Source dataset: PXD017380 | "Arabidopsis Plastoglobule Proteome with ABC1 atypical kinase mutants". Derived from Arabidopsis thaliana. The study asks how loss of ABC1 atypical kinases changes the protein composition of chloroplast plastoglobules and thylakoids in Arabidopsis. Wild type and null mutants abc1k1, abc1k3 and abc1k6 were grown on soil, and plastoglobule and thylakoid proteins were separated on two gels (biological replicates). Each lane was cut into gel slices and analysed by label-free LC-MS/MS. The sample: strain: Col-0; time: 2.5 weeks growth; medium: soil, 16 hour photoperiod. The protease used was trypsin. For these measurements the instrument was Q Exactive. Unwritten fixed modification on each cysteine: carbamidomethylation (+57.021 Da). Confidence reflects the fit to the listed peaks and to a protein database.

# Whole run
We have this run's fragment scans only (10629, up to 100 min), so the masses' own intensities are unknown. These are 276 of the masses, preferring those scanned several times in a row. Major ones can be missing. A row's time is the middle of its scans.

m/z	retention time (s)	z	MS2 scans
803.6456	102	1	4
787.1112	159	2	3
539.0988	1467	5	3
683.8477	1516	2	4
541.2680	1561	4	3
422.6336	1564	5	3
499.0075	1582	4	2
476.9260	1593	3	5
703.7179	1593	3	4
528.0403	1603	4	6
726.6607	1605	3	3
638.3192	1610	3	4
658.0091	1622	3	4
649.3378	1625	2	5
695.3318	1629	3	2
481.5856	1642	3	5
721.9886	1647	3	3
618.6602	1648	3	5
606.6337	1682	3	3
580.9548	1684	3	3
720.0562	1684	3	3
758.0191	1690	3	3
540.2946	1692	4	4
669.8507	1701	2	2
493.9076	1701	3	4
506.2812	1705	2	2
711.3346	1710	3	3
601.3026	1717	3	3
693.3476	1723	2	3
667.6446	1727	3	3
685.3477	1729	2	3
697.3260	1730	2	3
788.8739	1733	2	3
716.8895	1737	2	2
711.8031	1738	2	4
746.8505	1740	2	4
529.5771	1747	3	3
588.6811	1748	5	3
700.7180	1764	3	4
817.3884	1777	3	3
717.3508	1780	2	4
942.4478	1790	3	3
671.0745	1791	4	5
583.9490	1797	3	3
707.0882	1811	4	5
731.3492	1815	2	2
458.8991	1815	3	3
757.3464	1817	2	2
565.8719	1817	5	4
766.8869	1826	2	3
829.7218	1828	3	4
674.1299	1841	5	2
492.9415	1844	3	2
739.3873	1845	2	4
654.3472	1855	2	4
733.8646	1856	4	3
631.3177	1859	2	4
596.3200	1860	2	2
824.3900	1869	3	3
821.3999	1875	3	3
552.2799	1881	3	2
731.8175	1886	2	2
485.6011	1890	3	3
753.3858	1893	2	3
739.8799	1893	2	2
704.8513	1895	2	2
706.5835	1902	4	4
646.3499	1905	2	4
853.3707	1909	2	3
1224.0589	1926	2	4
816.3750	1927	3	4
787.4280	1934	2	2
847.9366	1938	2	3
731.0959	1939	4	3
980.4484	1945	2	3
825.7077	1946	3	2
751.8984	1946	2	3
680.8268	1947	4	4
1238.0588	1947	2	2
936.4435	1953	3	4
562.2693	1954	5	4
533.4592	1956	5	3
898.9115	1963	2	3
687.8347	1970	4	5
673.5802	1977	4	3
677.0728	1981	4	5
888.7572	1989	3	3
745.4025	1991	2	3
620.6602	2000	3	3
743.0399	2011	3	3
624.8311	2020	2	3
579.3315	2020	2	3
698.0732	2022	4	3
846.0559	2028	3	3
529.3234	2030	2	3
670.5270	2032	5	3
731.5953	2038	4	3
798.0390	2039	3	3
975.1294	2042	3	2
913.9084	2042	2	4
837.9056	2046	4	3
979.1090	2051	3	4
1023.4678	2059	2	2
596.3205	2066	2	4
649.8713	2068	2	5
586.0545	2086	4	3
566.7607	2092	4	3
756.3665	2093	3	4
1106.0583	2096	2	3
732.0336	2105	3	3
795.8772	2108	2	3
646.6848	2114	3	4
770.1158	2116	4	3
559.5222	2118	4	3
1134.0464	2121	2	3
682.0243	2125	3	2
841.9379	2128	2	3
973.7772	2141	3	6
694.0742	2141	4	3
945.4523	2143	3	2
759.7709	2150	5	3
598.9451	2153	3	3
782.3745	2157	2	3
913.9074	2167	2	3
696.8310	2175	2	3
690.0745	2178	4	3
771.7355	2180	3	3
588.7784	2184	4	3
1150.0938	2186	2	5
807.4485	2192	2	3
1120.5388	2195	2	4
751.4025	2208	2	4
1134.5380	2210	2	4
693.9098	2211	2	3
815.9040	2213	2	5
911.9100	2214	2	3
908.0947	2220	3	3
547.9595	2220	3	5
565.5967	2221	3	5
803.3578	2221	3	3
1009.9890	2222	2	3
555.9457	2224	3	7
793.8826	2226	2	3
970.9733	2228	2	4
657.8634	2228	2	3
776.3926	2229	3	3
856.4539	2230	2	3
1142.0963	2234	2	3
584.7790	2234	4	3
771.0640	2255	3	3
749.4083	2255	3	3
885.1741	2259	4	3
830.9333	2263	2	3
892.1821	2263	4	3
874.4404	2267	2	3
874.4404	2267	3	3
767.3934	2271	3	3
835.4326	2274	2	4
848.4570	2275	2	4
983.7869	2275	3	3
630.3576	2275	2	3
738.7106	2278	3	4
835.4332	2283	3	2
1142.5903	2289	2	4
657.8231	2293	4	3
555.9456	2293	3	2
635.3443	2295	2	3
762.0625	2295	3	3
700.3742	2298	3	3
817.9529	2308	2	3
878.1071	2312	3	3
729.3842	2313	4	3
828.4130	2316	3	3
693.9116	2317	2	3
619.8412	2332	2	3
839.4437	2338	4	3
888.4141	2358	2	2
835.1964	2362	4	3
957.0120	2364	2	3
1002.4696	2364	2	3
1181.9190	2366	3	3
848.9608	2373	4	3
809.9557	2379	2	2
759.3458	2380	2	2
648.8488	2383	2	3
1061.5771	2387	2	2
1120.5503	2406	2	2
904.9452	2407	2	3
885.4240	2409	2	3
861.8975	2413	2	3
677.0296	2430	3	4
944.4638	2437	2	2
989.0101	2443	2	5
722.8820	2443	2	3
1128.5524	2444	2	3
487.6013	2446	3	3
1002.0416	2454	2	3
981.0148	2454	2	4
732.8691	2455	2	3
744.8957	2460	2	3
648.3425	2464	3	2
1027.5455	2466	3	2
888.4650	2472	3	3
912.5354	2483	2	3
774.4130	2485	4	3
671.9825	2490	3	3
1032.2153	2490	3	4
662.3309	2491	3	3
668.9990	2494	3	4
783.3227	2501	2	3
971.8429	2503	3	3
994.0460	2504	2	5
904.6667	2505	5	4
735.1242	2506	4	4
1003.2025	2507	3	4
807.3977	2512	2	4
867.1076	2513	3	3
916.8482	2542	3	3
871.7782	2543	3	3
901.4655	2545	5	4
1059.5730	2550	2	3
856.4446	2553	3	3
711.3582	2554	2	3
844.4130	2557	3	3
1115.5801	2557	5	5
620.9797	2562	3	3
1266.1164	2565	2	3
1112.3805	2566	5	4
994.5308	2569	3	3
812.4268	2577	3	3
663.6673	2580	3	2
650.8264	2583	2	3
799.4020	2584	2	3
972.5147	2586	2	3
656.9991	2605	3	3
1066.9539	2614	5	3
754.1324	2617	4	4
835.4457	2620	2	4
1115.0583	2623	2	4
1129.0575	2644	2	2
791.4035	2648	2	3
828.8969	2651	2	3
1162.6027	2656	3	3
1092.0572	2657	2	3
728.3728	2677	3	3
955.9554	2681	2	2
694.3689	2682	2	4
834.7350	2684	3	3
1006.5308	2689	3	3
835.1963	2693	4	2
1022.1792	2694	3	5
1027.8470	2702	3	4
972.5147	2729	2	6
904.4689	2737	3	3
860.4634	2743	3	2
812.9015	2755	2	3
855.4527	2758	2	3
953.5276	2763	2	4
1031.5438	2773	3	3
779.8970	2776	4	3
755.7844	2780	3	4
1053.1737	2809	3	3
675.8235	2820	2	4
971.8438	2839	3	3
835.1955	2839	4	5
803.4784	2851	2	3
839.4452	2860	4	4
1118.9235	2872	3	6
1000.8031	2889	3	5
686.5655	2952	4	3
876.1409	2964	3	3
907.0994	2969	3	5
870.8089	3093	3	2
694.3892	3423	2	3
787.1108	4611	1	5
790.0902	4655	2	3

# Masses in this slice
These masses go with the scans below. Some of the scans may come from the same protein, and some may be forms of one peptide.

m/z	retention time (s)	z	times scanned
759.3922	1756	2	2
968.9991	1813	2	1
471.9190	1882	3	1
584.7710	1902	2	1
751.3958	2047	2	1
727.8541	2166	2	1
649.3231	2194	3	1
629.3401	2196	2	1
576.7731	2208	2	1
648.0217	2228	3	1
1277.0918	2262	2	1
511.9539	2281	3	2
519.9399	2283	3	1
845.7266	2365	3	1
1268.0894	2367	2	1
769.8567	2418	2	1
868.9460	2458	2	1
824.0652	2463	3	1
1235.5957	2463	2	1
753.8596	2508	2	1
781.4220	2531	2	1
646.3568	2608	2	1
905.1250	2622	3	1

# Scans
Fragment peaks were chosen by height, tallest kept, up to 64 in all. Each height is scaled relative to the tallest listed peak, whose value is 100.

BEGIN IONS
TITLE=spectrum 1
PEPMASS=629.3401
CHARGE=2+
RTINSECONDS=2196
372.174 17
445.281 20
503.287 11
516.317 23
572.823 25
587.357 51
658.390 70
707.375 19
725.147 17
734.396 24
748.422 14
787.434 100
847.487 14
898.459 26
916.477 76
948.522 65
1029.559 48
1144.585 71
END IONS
Peak labels: y4 at 445.281; y5 at 516.317; y6 at 587.357; y7 at 658.390; y8 at 787.434; y9-H2O at 898.459; y9 at 916.477; y10 at 1029.559; y11 at 1144.585
Ranking:
#1 IDLEEAAAQLGK, 99%
From: Probable adenylate kinase 6, chloroplastic (At2g39270, Q84JF7)

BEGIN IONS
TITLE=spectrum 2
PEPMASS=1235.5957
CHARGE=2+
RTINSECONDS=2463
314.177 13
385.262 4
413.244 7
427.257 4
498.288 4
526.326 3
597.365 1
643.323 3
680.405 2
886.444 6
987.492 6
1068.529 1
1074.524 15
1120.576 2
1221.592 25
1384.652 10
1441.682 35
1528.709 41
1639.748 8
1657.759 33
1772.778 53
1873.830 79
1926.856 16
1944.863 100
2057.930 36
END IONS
Peak labels: b4 at 413.244; int(VDVL) at 427.257; b5 at 526.326; b6 at 597.365; y5 at 643.323; b7-H2O at 680.405; y8 at 886.444; y9 at 987.492; b11-H2O at 1068.529; y10 at 1074.524; y11 at 1221.592; y12 at 1384.652; y13 at 1441.682; y14 at 1528.709; y15-H2O at 1639.748; y15 at 1657.759; y16 at 1772.778; y17 at 1873.830; y18-H2O at 1926.856; y18 at 1944.863; y19 at 2057.930
Ranking:
#1 VVDVLATDESGYFSTGVSFYGTR, 99%
From: Carboxymethylenebutenolidase homolog (At1g35420, F4HYC8)

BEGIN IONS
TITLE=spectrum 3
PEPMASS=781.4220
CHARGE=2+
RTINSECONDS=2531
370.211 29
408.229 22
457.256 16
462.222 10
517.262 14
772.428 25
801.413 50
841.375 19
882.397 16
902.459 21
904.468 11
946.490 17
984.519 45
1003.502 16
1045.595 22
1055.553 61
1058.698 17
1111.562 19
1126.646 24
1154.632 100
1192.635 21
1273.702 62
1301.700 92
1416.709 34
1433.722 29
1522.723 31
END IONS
Peak labels: y3 at 408.229; b4 at 517.262; b6 at 772.428; b8 at 984.519; y9 at 1045.595; b9 at 1055.553; b10 at 1154.632; y10 at 1192.635; a11 at 1273.702; b11 at 1301.700
Ranking:
#1 [Formyl]-DLLFVRPDAVFNK, 55%
From: glucose-6-phosphate 1-epimerase (At5g66530, Q9FJY6), if the peptide is right

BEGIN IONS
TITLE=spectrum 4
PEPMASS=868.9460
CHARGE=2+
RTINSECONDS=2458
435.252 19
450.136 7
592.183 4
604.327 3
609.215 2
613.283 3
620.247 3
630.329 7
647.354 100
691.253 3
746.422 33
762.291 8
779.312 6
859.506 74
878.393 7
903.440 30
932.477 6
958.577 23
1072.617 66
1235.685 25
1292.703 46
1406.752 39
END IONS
Peak labels: y5-NH3 at 630.329; y5 at 647.354; y6 at 746.422; b7-NH3 at 762.291; b7 at 779.312; y7 at 859.506; b8 at 878.393; y8 at 958.577; y9 at 1072.617; y10 at 1235.685; y11 at 1292.703; y12 at 1406.752
Ranking:
#1 VACNGYNVLVPDLFR, 99%
From: Carboxymethylenebutenolidase homolog (At1g35420, F4HYC8)

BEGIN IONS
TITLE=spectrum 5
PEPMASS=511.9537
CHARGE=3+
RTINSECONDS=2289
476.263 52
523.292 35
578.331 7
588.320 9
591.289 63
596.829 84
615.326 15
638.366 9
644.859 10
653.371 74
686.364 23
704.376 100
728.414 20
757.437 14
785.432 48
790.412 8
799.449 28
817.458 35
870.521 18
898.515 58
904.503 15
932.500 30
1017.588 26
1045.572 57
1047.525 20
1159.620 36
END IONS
Peak labels: y9^2 at 523.292; y5 at 578.331; y10-NH3^2 at 588.320; y10^2 at 596.829; y11-NH3^2 at 644.859; y11^2 at 653.371; y7 at 790.412; y9 at 1045.572
Ranking:
#1 DLLFVRPDAVFNK, 90%
From: glucose-6-phosphate 1-epimerase (At5g66530, Q9FJY6)

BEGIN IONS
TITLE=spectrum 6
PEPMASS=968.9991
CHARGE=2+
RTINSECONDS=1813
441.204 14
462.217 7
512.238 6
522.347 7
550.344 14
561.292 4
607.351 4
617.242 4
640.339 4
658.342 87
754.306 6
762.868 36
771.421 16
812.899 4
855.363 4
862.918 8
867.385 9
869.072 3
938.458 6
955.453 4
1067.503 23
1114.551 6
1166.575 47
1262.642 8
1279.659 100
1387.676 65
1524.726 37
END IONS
Peak labels: y4 at 462.217; int(PVEDA) at 512.238; b5 at 550.344; y5 at 561.292; b6 at 607.351; b12^2 at 640.339; y6 at 658.342; y14^2 at 762.868; y7 at 771.421; y16^2 at 862.918; b9 at 938.458; b10 at 1067.503; y10 at 1114.551; b11 at 1166.575; b12 at 1279.659; y13 at 1387.676; y14 at 1524.726
Ranking:
#1 VLTVHGSEDEVIPVEDAK, 99%
From: Serine aminopeptidase S33 domain-containing protein (At3g47590, A0A654FDN1)

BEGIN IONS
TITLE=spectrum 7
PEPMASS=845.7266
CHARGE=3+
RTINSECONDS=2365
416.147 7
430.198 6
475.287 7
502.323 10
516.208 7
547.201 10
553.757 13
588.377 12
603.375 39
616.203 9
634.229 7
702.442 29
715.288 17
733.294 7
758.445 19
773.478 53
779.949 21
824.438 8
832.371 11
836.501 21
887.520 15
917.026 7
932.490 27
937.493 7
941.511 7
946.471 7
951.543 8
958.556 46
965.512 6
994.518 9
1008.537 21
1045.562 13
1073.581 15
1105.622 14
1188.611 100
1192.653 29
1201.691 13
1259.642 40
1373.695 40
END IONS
Peak labels: y4 at 502.323; b4 at 547.201; y5 at 603.375; b5 at 634.229; y6 at 702.442; b6-H2O at 715.288; b6 at 733.294; y7 at 773.478; b7 at 832.371; y9 at 958.556; y10 at 1073.581; y11 at 1188.611; y12 at 1259.642; y13 at 1373.695
Ranking:
#1 NMDWSVVDSQNADDNAAVTLELK, 98%
From: glucose-6-phosphate 1-epimerase (At5g66530, Q9FJY6)

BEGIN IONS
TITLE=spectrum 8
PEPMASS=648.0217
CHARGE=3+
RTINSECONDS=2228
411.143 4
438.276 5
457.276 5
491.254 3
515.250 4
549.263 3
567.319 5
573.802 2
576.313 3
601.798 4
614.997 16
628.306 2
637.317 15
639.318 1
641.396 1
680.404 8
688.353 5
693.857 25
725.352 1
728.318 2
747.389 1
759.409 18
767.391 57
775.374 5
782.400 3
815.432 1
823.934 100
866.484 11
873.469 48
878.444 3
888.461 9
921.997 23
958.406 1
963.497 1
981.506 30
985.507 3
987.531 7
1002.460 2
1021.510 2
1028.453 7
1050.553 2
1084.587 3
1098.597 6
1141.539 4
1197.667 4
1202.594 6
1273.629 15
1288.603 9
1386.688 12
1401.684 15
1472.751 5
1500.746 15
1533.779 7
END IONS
Peak labels: y10^2 at 601.798; y16^3 at 614.997; y11-H2O^2 at 628.306; y11^2 at 637.317; y12^2 at 693.857; y6 at 759.409; y13^2 at 767.391; y14^2 at 823.934; y15^2 at 873.469; y16^2 at 921.997; y10 at 1202.594; y11 at 1273.629; y13 at 1533.779
Ranking:
#1 VPVLFIAGDRDPLCE[Methyl]VK, 75%
From: Carboxymethylenebutenolidase homolog (At1g35420, F4HYC8), if the peptide is right

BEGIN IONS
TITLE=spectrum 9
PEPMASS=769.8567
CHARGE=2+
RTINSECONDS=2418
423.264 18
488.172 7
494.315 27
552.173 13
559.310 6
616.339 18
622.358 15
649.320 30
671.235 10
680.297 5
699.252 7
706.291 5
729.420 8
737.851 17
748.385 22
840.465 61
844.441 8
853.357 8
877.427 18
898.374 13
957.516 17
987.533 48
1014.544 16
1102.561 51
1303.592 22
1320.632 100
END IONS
Peak labels: y3 at 423.264; b4 at 552.173; y5 at 622.358; b5 at 699.252; b6-CH4SO at 706.291; prec-CH4SO^2 at 737.851; y7 at 840.465; b7-CH4SO at 853.357; y8 at 987.533; y9 at 1102.561; y10 at 1320.632
Ranking:
#1 AM[Oxidation]W[Dioxidation]DFAFQALYK, 90%
From: glucose-6-phosphate 1-epimerase (At5g66530, Q9FJY6)

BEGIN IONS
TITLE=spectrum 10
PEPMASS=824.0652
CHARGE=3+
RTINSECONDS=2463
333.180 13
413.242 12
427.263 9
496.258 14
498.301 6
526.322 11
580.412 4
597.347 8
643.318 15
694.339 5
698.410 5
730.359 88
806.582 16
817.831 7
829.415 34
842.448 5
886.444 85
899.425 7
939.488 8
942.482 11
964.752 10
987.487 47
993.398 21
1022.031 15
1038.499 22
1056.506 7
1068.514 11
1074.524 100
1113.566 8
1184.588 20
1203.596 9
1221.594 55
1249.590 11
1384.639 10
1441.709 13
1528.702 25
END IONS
The same neutral mass as scan 2, at another charge and at about the same time. Recurring here: scan 2's b5, y5, y8, y9, y10, y11, y12 and y14.
Peak labels: b4 at 413.242; y4 at 496.258; b5 at 526.322; y5 at 643.318; b7 at 698.410; y6 at 730.359; y7 at 829.415; y8 at 886.444; b9 at 942.482; y9 at 987.487; y10-H2O at 1056.506; b11-H2O at 1068.514; y10 at 1074.524; y11-H2O at 1203.596; y11 at 1221.594; b12 at 1249.590; y12 at 1384.639; y14 at 1528.702
Ranking:
#1 VVDVLATDESGYFSTGVSFYGTR, 99%
From: Carboxymethylenebutenolidase homolog (At1g35420, F4HYC8)

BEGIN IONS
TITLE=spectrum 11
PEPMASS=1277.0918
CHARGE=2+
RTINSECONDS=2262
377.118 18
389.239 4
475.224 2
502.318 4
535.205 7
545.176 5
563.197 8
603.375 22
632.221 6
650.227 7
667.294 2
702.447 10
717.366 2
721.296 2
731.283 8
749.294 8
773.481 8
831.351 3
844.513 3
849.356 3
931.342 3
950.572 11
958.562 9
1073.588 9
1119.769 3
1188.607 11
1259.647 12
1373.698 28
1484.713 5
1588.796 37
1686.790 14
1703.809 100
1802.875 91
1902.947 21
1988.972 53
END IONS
Peak labels: b3 at 377.118; y3 at 389.239; y4 at 502.318; b4-H2O at 545.176; b4 at 563.197; y5 at 603.375; b5-H2O at 632.221; b5 at 650.227; y6 at 702.447; a6 at 721.296; b6-H2O at 731.283; b6 at 749.294; y7 at 773.481; y8 at 844.513; y9 at 958.562; y10 at 1073.588; y11 at 1188.607; y12 at 1259.647; y13 at 1373.698; y14-NH3 at 1484.713; y15 at 1588.796; y16-NH3 at 1686.790; y16 at 1703.809; y17 at 1802.875; y19 at 1988.972
Ranking:
#1 NM[Oxidation]DWSVVDSQNADDNAAVTLELK picked at isotope +2, 95%
From: glucose-6-phosphate 1-epimerase (At5g66530, Q9FJY6)

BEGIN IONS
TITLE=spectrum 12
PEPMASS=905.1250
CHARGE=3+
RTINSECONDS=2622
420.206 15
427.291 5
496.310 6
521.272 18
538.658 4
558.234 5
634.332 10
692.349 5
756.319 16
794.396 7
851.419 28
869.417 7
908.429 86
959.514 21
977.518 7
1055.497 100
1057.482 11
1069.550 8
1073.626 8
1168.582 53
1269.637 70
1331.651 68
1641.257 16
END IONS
Peak labels: b4 at 427.291; b5-H2O at 496.310; y4 at 521.272; y6 at 794.396; y7 at 851.419; y8 at 908.429; y9 at 1055.497; b10 at 1069.550; y10 at 1168.582; b12 at 1269.637; y11 at 1331.651
Ranking:
#1 LVLTSPQNSEAEIYLFGGCITSWK, 90%
From: glucose-6-phosphate 1-epimerase (At5g66530, Q9FJY6)

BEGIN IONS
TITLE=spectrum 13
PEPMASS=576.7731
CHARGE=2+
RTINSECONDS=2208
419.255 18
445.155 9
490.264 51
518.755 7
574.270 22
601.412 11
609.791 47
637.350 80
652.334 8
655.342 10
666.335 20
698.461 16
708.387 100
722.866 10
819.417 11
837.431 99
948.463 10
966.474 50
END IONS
Peak labels: b4 at 445.155; y5 at 637.350; y6 at 708.387; y7-H2O at 819.417; y7 at 837.431; y8-H2O at 948.463; y8 at 966.474
Ranking:
#1 DAEEAFALMR, 90%
From: Carboxymethylenebutenolidase homolog (At1g35420, F4HYC8)

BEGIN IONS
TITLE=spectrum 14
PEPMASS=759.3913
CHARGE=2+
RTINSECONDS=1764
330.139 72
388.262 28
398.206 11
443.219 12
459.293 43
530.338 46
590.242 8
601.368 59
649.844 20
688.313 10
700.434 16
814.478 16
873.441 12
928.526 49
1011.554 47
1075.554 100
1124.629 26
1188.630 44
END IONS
Peak labels: b3 at 330.139; y3 at 388.262; b4 at 443.219; y4 at 459.293; y5 at 530.338; y6 at 601.368; y7 at 700.434; y8 at 814.478; y9 at 928.526; y10-CH4SO at 1011.554; y10 at 1075.554; y11 at 1188.630
Ranking:
#1 SNQIM[Oxidation]NNVAAAIQK, 99%
From: Serine aminopeptidase S33 domain-containing protein (At3g47590, A0A654FDN1)

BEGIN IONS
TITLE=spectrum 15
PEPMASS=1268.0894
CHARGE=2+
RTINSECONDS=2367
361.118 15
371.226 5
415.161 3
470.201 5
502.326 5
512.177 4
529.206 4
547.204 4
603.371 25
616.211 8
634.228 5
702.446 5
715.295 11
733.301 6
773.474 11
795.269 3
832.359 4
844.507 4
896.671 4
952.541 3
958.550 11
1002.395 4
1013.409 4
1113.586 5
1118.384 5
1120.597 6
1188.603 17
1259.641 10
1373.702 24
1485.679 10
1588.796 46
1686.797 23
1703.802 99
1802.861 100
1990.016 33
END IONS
Same neutral mass as scan 7, in a different charge state and at about the same time. Shared peaks include scan 7's y4, y5, y6, y7, y9, y11, y12 and y13.
Peak labels: b3 at 361.118; y3-H2O at 371.226; y4 at 502.326; b4 at 547.204; y5 at 603.371; b5-H2O at 616.211; b5 at 634.228; y6 at 702.446; b6-H2O at 715.295; b6 at 733.301; y7 at 773.474; b7 at 832.359; y8 at 844.507; y9 at 958.550; y11 at 1188.603; y12 at 1259.641; y13 at 1373.702; y15 at 1588.796; y16-NH3 at 1686.797; y16 at 1703.802; y17 at 1802.861
Ranking:
#1 NMDWSVVDSQNADDNAAVTLELK, 99%
From: glucose-6-phosphate 1-epimerase (At5g66530, Q9FJY6)

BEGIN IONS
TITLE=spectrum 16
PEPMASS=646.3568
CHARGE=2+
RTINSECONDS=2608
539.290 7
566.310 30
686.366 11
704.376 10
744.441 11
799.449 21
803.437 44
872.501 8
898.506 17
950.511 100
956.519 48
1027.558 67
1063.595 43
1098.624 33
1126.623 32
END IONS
Peak labels: y6-H2O at 686.366; y6 at 704.376; b6 at 744.441; y7 at 803.437; y8 at 950.511; b8 at 956.519; b9 at 1027.558; y9 at 1063.595; a10 at 1098.624; b10 at 1126.623
Ranking:
#1 DLLFVRPDAVF, 99%
From: glucose-6-phosphate 1-epimerase (At5g66530, Q9FJY6)

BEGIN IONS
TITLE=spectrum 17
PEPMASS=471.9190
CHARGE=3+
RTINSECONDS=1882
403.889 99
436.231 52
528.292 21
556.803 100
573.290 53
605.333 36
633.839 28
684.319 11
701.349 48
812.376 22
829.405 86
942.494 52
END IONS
Peak labels: y11^3 at 403.889; y4 at 436.231; y9^2 at 528.292; y10^2 at 556.803; y5 at 573.290; y11^2 at 605.333; y12^2 at 633.839; y6-NH3 at 684.319; y6 at 701.349; y7-NH3 at 812.376; y7 at 829.405; y8 at 942.494
Ranking:
#1 FGPGLIQQHGFGR, 99%
From: glucose-6-phosphate 1-epimerase (At5g66530, Q9FJY6)

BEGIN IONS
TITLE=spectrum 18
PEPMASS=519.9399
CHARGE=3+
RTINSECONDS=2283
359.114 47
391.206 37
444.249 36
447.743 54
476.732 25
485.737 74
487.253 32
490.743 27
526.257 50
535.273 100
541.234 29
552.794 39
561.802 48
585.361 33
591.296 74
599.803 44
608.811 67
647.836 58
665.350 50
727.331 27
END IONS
Against scan 5, the neutral mass is about 23.96 Da heavier. Shifted by that mass, divided by the ion's charge: that scan's y9^2 to 535.273, y10^2 to 608.811, y11^2 to 665.350.
Peak labels: y8-H2O^2 at 476.732; y8^2 at 485.737; b8^2 at 490.743; b9^2 at 526.257; y9^2 at 535.273; y10-H2O^2 at 599.803; y10^2 at 608.811; y11^2 at 665.350
Ranking:
#1 DLLFVRPDAVFNK with an aluminium ion in place of three protons (+23.958 Da); the site is not settled, 90%
From: glucose-6-phosphate 1-epimerase (At5g66530, Q9FJY6)

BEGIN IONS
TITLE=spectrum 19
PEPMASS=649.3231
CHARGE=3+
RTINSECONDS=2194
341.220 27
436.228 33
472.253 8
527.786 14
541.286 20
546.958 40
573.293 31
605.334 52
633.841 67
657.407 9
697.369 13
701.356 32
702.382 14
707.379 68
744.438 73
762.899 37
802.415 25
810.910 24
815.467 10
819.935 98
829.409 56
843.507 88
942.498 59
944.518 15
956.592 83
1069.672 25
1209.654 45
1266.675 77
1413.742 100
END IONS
Compared with scan 17, this peptide measures about 532.21 Da heavier. Recurring here: that scan's y4, y5, y6, y7, y8, y11^2 and y12^2.
Peak labels: y4 at 436.228; y15^3 at 546.958; y5 at 573.293; y11^2 at 605.334; y12^2 at 633.841; y6 at 701.356; y13^2 at 707.379; y14-NH3^2 at 762.899; y15^2 at 819.935; y7 at 829.409; y8 at 942.498; y11 at 1209.654; y12 at 1266.675; y13 at 1413.742
Ranking:
#1 CFPQFGPGLIQQHGFGR, 99%
From: glucose-6-phosphate 1-epimerase (At5g66530, Q9FJY6)

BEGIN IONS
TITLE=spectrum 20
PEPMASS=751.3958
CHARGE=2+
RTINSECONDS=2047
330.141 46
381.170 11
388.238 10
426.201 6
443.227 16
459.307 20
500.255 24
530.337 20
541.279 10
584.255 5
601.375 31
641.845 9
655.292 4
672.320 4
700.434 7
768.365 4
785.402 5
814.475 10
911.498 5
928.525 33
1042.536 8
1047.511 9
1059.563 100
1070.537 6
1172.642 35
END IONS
Relative to scan 14, the neutral mass is about 15.99 Da lighter. Recurring here: that scan's b3, b4, y5, y6, y7, y8 and y9. Shifted by that mass: scan 14's y10 to 1059.563, y11 to 1172.642.
Peak labels: b3 at 330.141; b4-NH3 at 426.201; b4 at 443.227; y5 at 530.337; y6 at 601.375; y7 at 700.434; y8 at 814.475; y9-NH3 at 911.498; y9 at 928.525; y10-NH3 at 1042.536; y10 at 1059.563; y11 at 1172.642
Ranking:
#1 SNQIMNNVAAAIQK, 99%
From: Serine aminopeptidase S33 domain-containing protein (At3g47590, A0A654FDN1)

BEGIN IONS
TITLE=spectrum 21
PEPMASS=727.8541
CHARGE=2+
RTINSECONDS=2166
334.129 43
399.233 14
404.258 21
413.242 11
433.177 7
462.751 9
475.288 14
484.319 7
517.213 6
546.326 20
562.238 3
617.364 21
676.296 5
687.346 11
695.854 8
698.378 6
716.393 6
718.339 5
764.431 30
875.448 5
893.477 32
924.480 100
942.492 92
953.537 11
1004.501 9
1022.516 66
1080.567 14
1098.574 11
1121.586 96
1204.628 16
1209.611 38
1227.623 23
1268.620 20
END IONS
Peak labels: y5 at 475.288; y6 at 546.326; b4 at 562.238; y7 at 617.364; prec-CH4SO^2 at 695.854; y8 at 764.431; y9 at 893.477; y10-H2O at 1004.501; y10 at 1022.516; y11 at 1121.586; y12-CH4SO at 1204.628; y12 at 1268.620
Ranking:
#1 WM[Oxidation]VEEFAAAGISK, 99%
From: Carboxymethylenebutenolidase homolog (At1g35420, F4HYC8)

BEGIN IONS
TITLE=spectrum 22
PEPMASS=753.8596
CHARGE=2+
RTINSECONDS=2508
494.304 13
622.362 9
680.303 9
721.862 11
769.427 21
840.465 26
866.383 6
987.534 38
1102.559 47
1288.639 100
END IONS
Relative to scan 9, this peptide measures about 31.99 Da lighter. Recurring here: that scan's y5, y7, y8 and y9. Moved by the same mass: that scan's y10 to 1288.639.
Peak labels: y4 at 494.304; y5 at 622.362; prec-CH4SO^2 at 721.862; y6 at 769.427; y7 at 840.465; y8 at 987.534; y9 at 1102.559; y10 at 1288.639
Ranking:
#1 AM[Oxidation]WDFAFQALYK, 99%
From: glucose-6-phosphate 1-epimerase (At5g66530, Q9FJY6)

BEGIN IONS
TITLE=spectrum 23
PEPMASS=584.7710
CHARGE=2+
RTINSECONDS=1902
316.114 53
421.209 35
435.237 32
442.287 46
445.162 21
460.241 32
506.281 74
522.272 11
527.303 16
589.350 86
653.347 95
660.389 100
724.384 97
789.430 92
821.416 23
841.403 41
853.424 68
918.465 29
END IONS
Relative to scan 13, this peptide measures about 16.00 Da heavier. Shared peaks include scan 13's b4. Moved by the same mass: scan 13's y5 to 653.347, y6 to 724.384, y7 to 853.424.
Peak labels: b3 at 316.114; y3 at 435.237; b4 at 445.162; y4 at 506.281; y5-CH4SO at 589.350; y5 at 653.347; y6-CH4SO at 660.389; y6 at 724.384; y7-CH4SO at 789.430; y7 at 853.424
Ranking:
#1 DAEEAFALM[Oxidation]R, 99%
From: Carboxymethylenebutenolidase homolog (At1g35420, F4HYC8)

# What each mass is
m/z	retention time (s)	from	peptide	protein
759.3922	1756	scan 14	SNQIM[Oxidation]NNVAAAIQK	Serine aminopeptidase S33 domain-containing protein (A0A654FDN1)
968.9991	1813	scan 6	VLTVHGSEDEVIPVEDAK	Serine aminopeptidase S33 domain-containing protein (A0A654FDN1)
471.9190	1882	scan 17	FGPGLIQQHGFGR	glucose-6-phosphate 1-epimerase (Q9FJY6)
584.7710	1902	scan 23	DAEEAFALM[Oxidation]R	Carboxymethylenebutenolidase homolog (F4HYC8)
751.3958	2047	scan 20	SNQIMNNVAAAIQK	Serine aminopeptidase S33 domain-containing protein (A0A654FDN1)
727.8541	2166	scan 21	WM[Oxidation]VEEFAAAGISK	Carboxymethylenebutenolidase homolog (F4HYC8)
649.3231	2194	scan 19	CFPQFGPGLIQQHGFGR	glucose-6-phosphate 1-epimerase (Q9FJY6)
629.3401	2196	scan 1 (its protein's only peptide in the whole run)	IDLEEAAAQLGK	At2g39270 (rests on one peptide)
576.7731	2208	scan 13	DAEEAFALMR	Carboxymethylenebutenolidase homolog (F4HYC8)
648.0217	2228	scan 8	VPVLFIAGDRDPLCE[Methyl]VK (uncertain)	Carboxymethylenebutenolidase homolog (F4HYC8), if the peptide is right
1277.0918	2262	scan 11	NM[Oxidation]DWSVVDSQNADDNAAVTLELK picked at isotope +2	glucose-6-phosphate 1-epimerase (Q9FJY6)
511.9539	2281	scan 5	DLLFVRPDAVFNK	glucose-6-phosphate 1-epimerase (Q9FJY6)
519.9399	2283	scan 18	DLLFVRPDAVFNK, carrying an aluminium ion in place of three protons (+23.958 Da) at an undetermined site	glucose-6-phosphate 1-epimerase (Q9FJY6)
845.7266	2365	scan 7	NMDWSVVDSQNADDNAAVTLELK	glucose-6-phosphate 1-epimerase (Q9FJY6)
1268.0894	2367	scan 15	NMDWSVVDSQNADDNAAVTLELK	glucose-6-phosphate 1-epimerase (Q9FJY6)
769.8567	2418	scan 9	AM[Oxidation]W[Dioxidation]DFAFQALYK	glucose-6-phosphate 1-epimerase (Q9FJY6)
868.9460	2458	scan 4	VACNGYNVLVPDLFR	Carboxymethylenebutenolidase homolog (F4HYC8)
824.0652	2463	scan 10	VVDVLATDESGYFSTGVSFYGTR	Carboxymethylenebutenolidase homolog (F4HYC8)
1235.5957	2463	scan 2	VVDVLATDESGYFSTGVSFYGTR	Carboxymethylenebutenolidase homolog (F4HYC8)
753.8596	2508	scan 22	AM[Oxidation]WDFAFQALYK	glucose-6-phosphate 1-epimerase (Q9FJY6)
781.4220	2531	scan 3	[Formyl]-DLLFVRPDAVFNK (uncertain)	glucose-6-phosphate 1-epimerase (Q9FJY6), if the peptide is right
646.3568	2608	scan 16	DLLFVRPDAVF	glucose-6-phosphate 1-epimerase (Q9FJY6)
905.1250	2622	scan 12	LVLTSPQNSEAEIYLFGGCITSWK	glucose-6-phosphate 1-epimerase (Q9FJY6)

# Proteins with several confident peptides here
- Scans 2, 4, 10, 13, 21 and 23: 4 peptides of Carboxymethylenebutenolidase homolog (At1g35420, F4HYC8). These scans cover residues 137-151, 186-198, 212-234 and 298-307 of its 315 residues. Scan 8 may belong here too.
- Scans 5, 7, 9, 11, 12, 15, 16, 17, 18, 19 and 22: 7 peptides of glucose-6-phosphate 1-epimerase (At5g66530, Q9FJY6). These scans cover residues 48-71, 77-89, 100-139 and 146-157 of its 307 residues. Scan 3 may belong here too.
- Scans 6, 14 and 20: 2 peptides of Serine aminopeptidase S33 domain-containing protein (At3g47590, A0A654FDN1). These scans cover residues 95-108 and 248-265 of its 309 residues.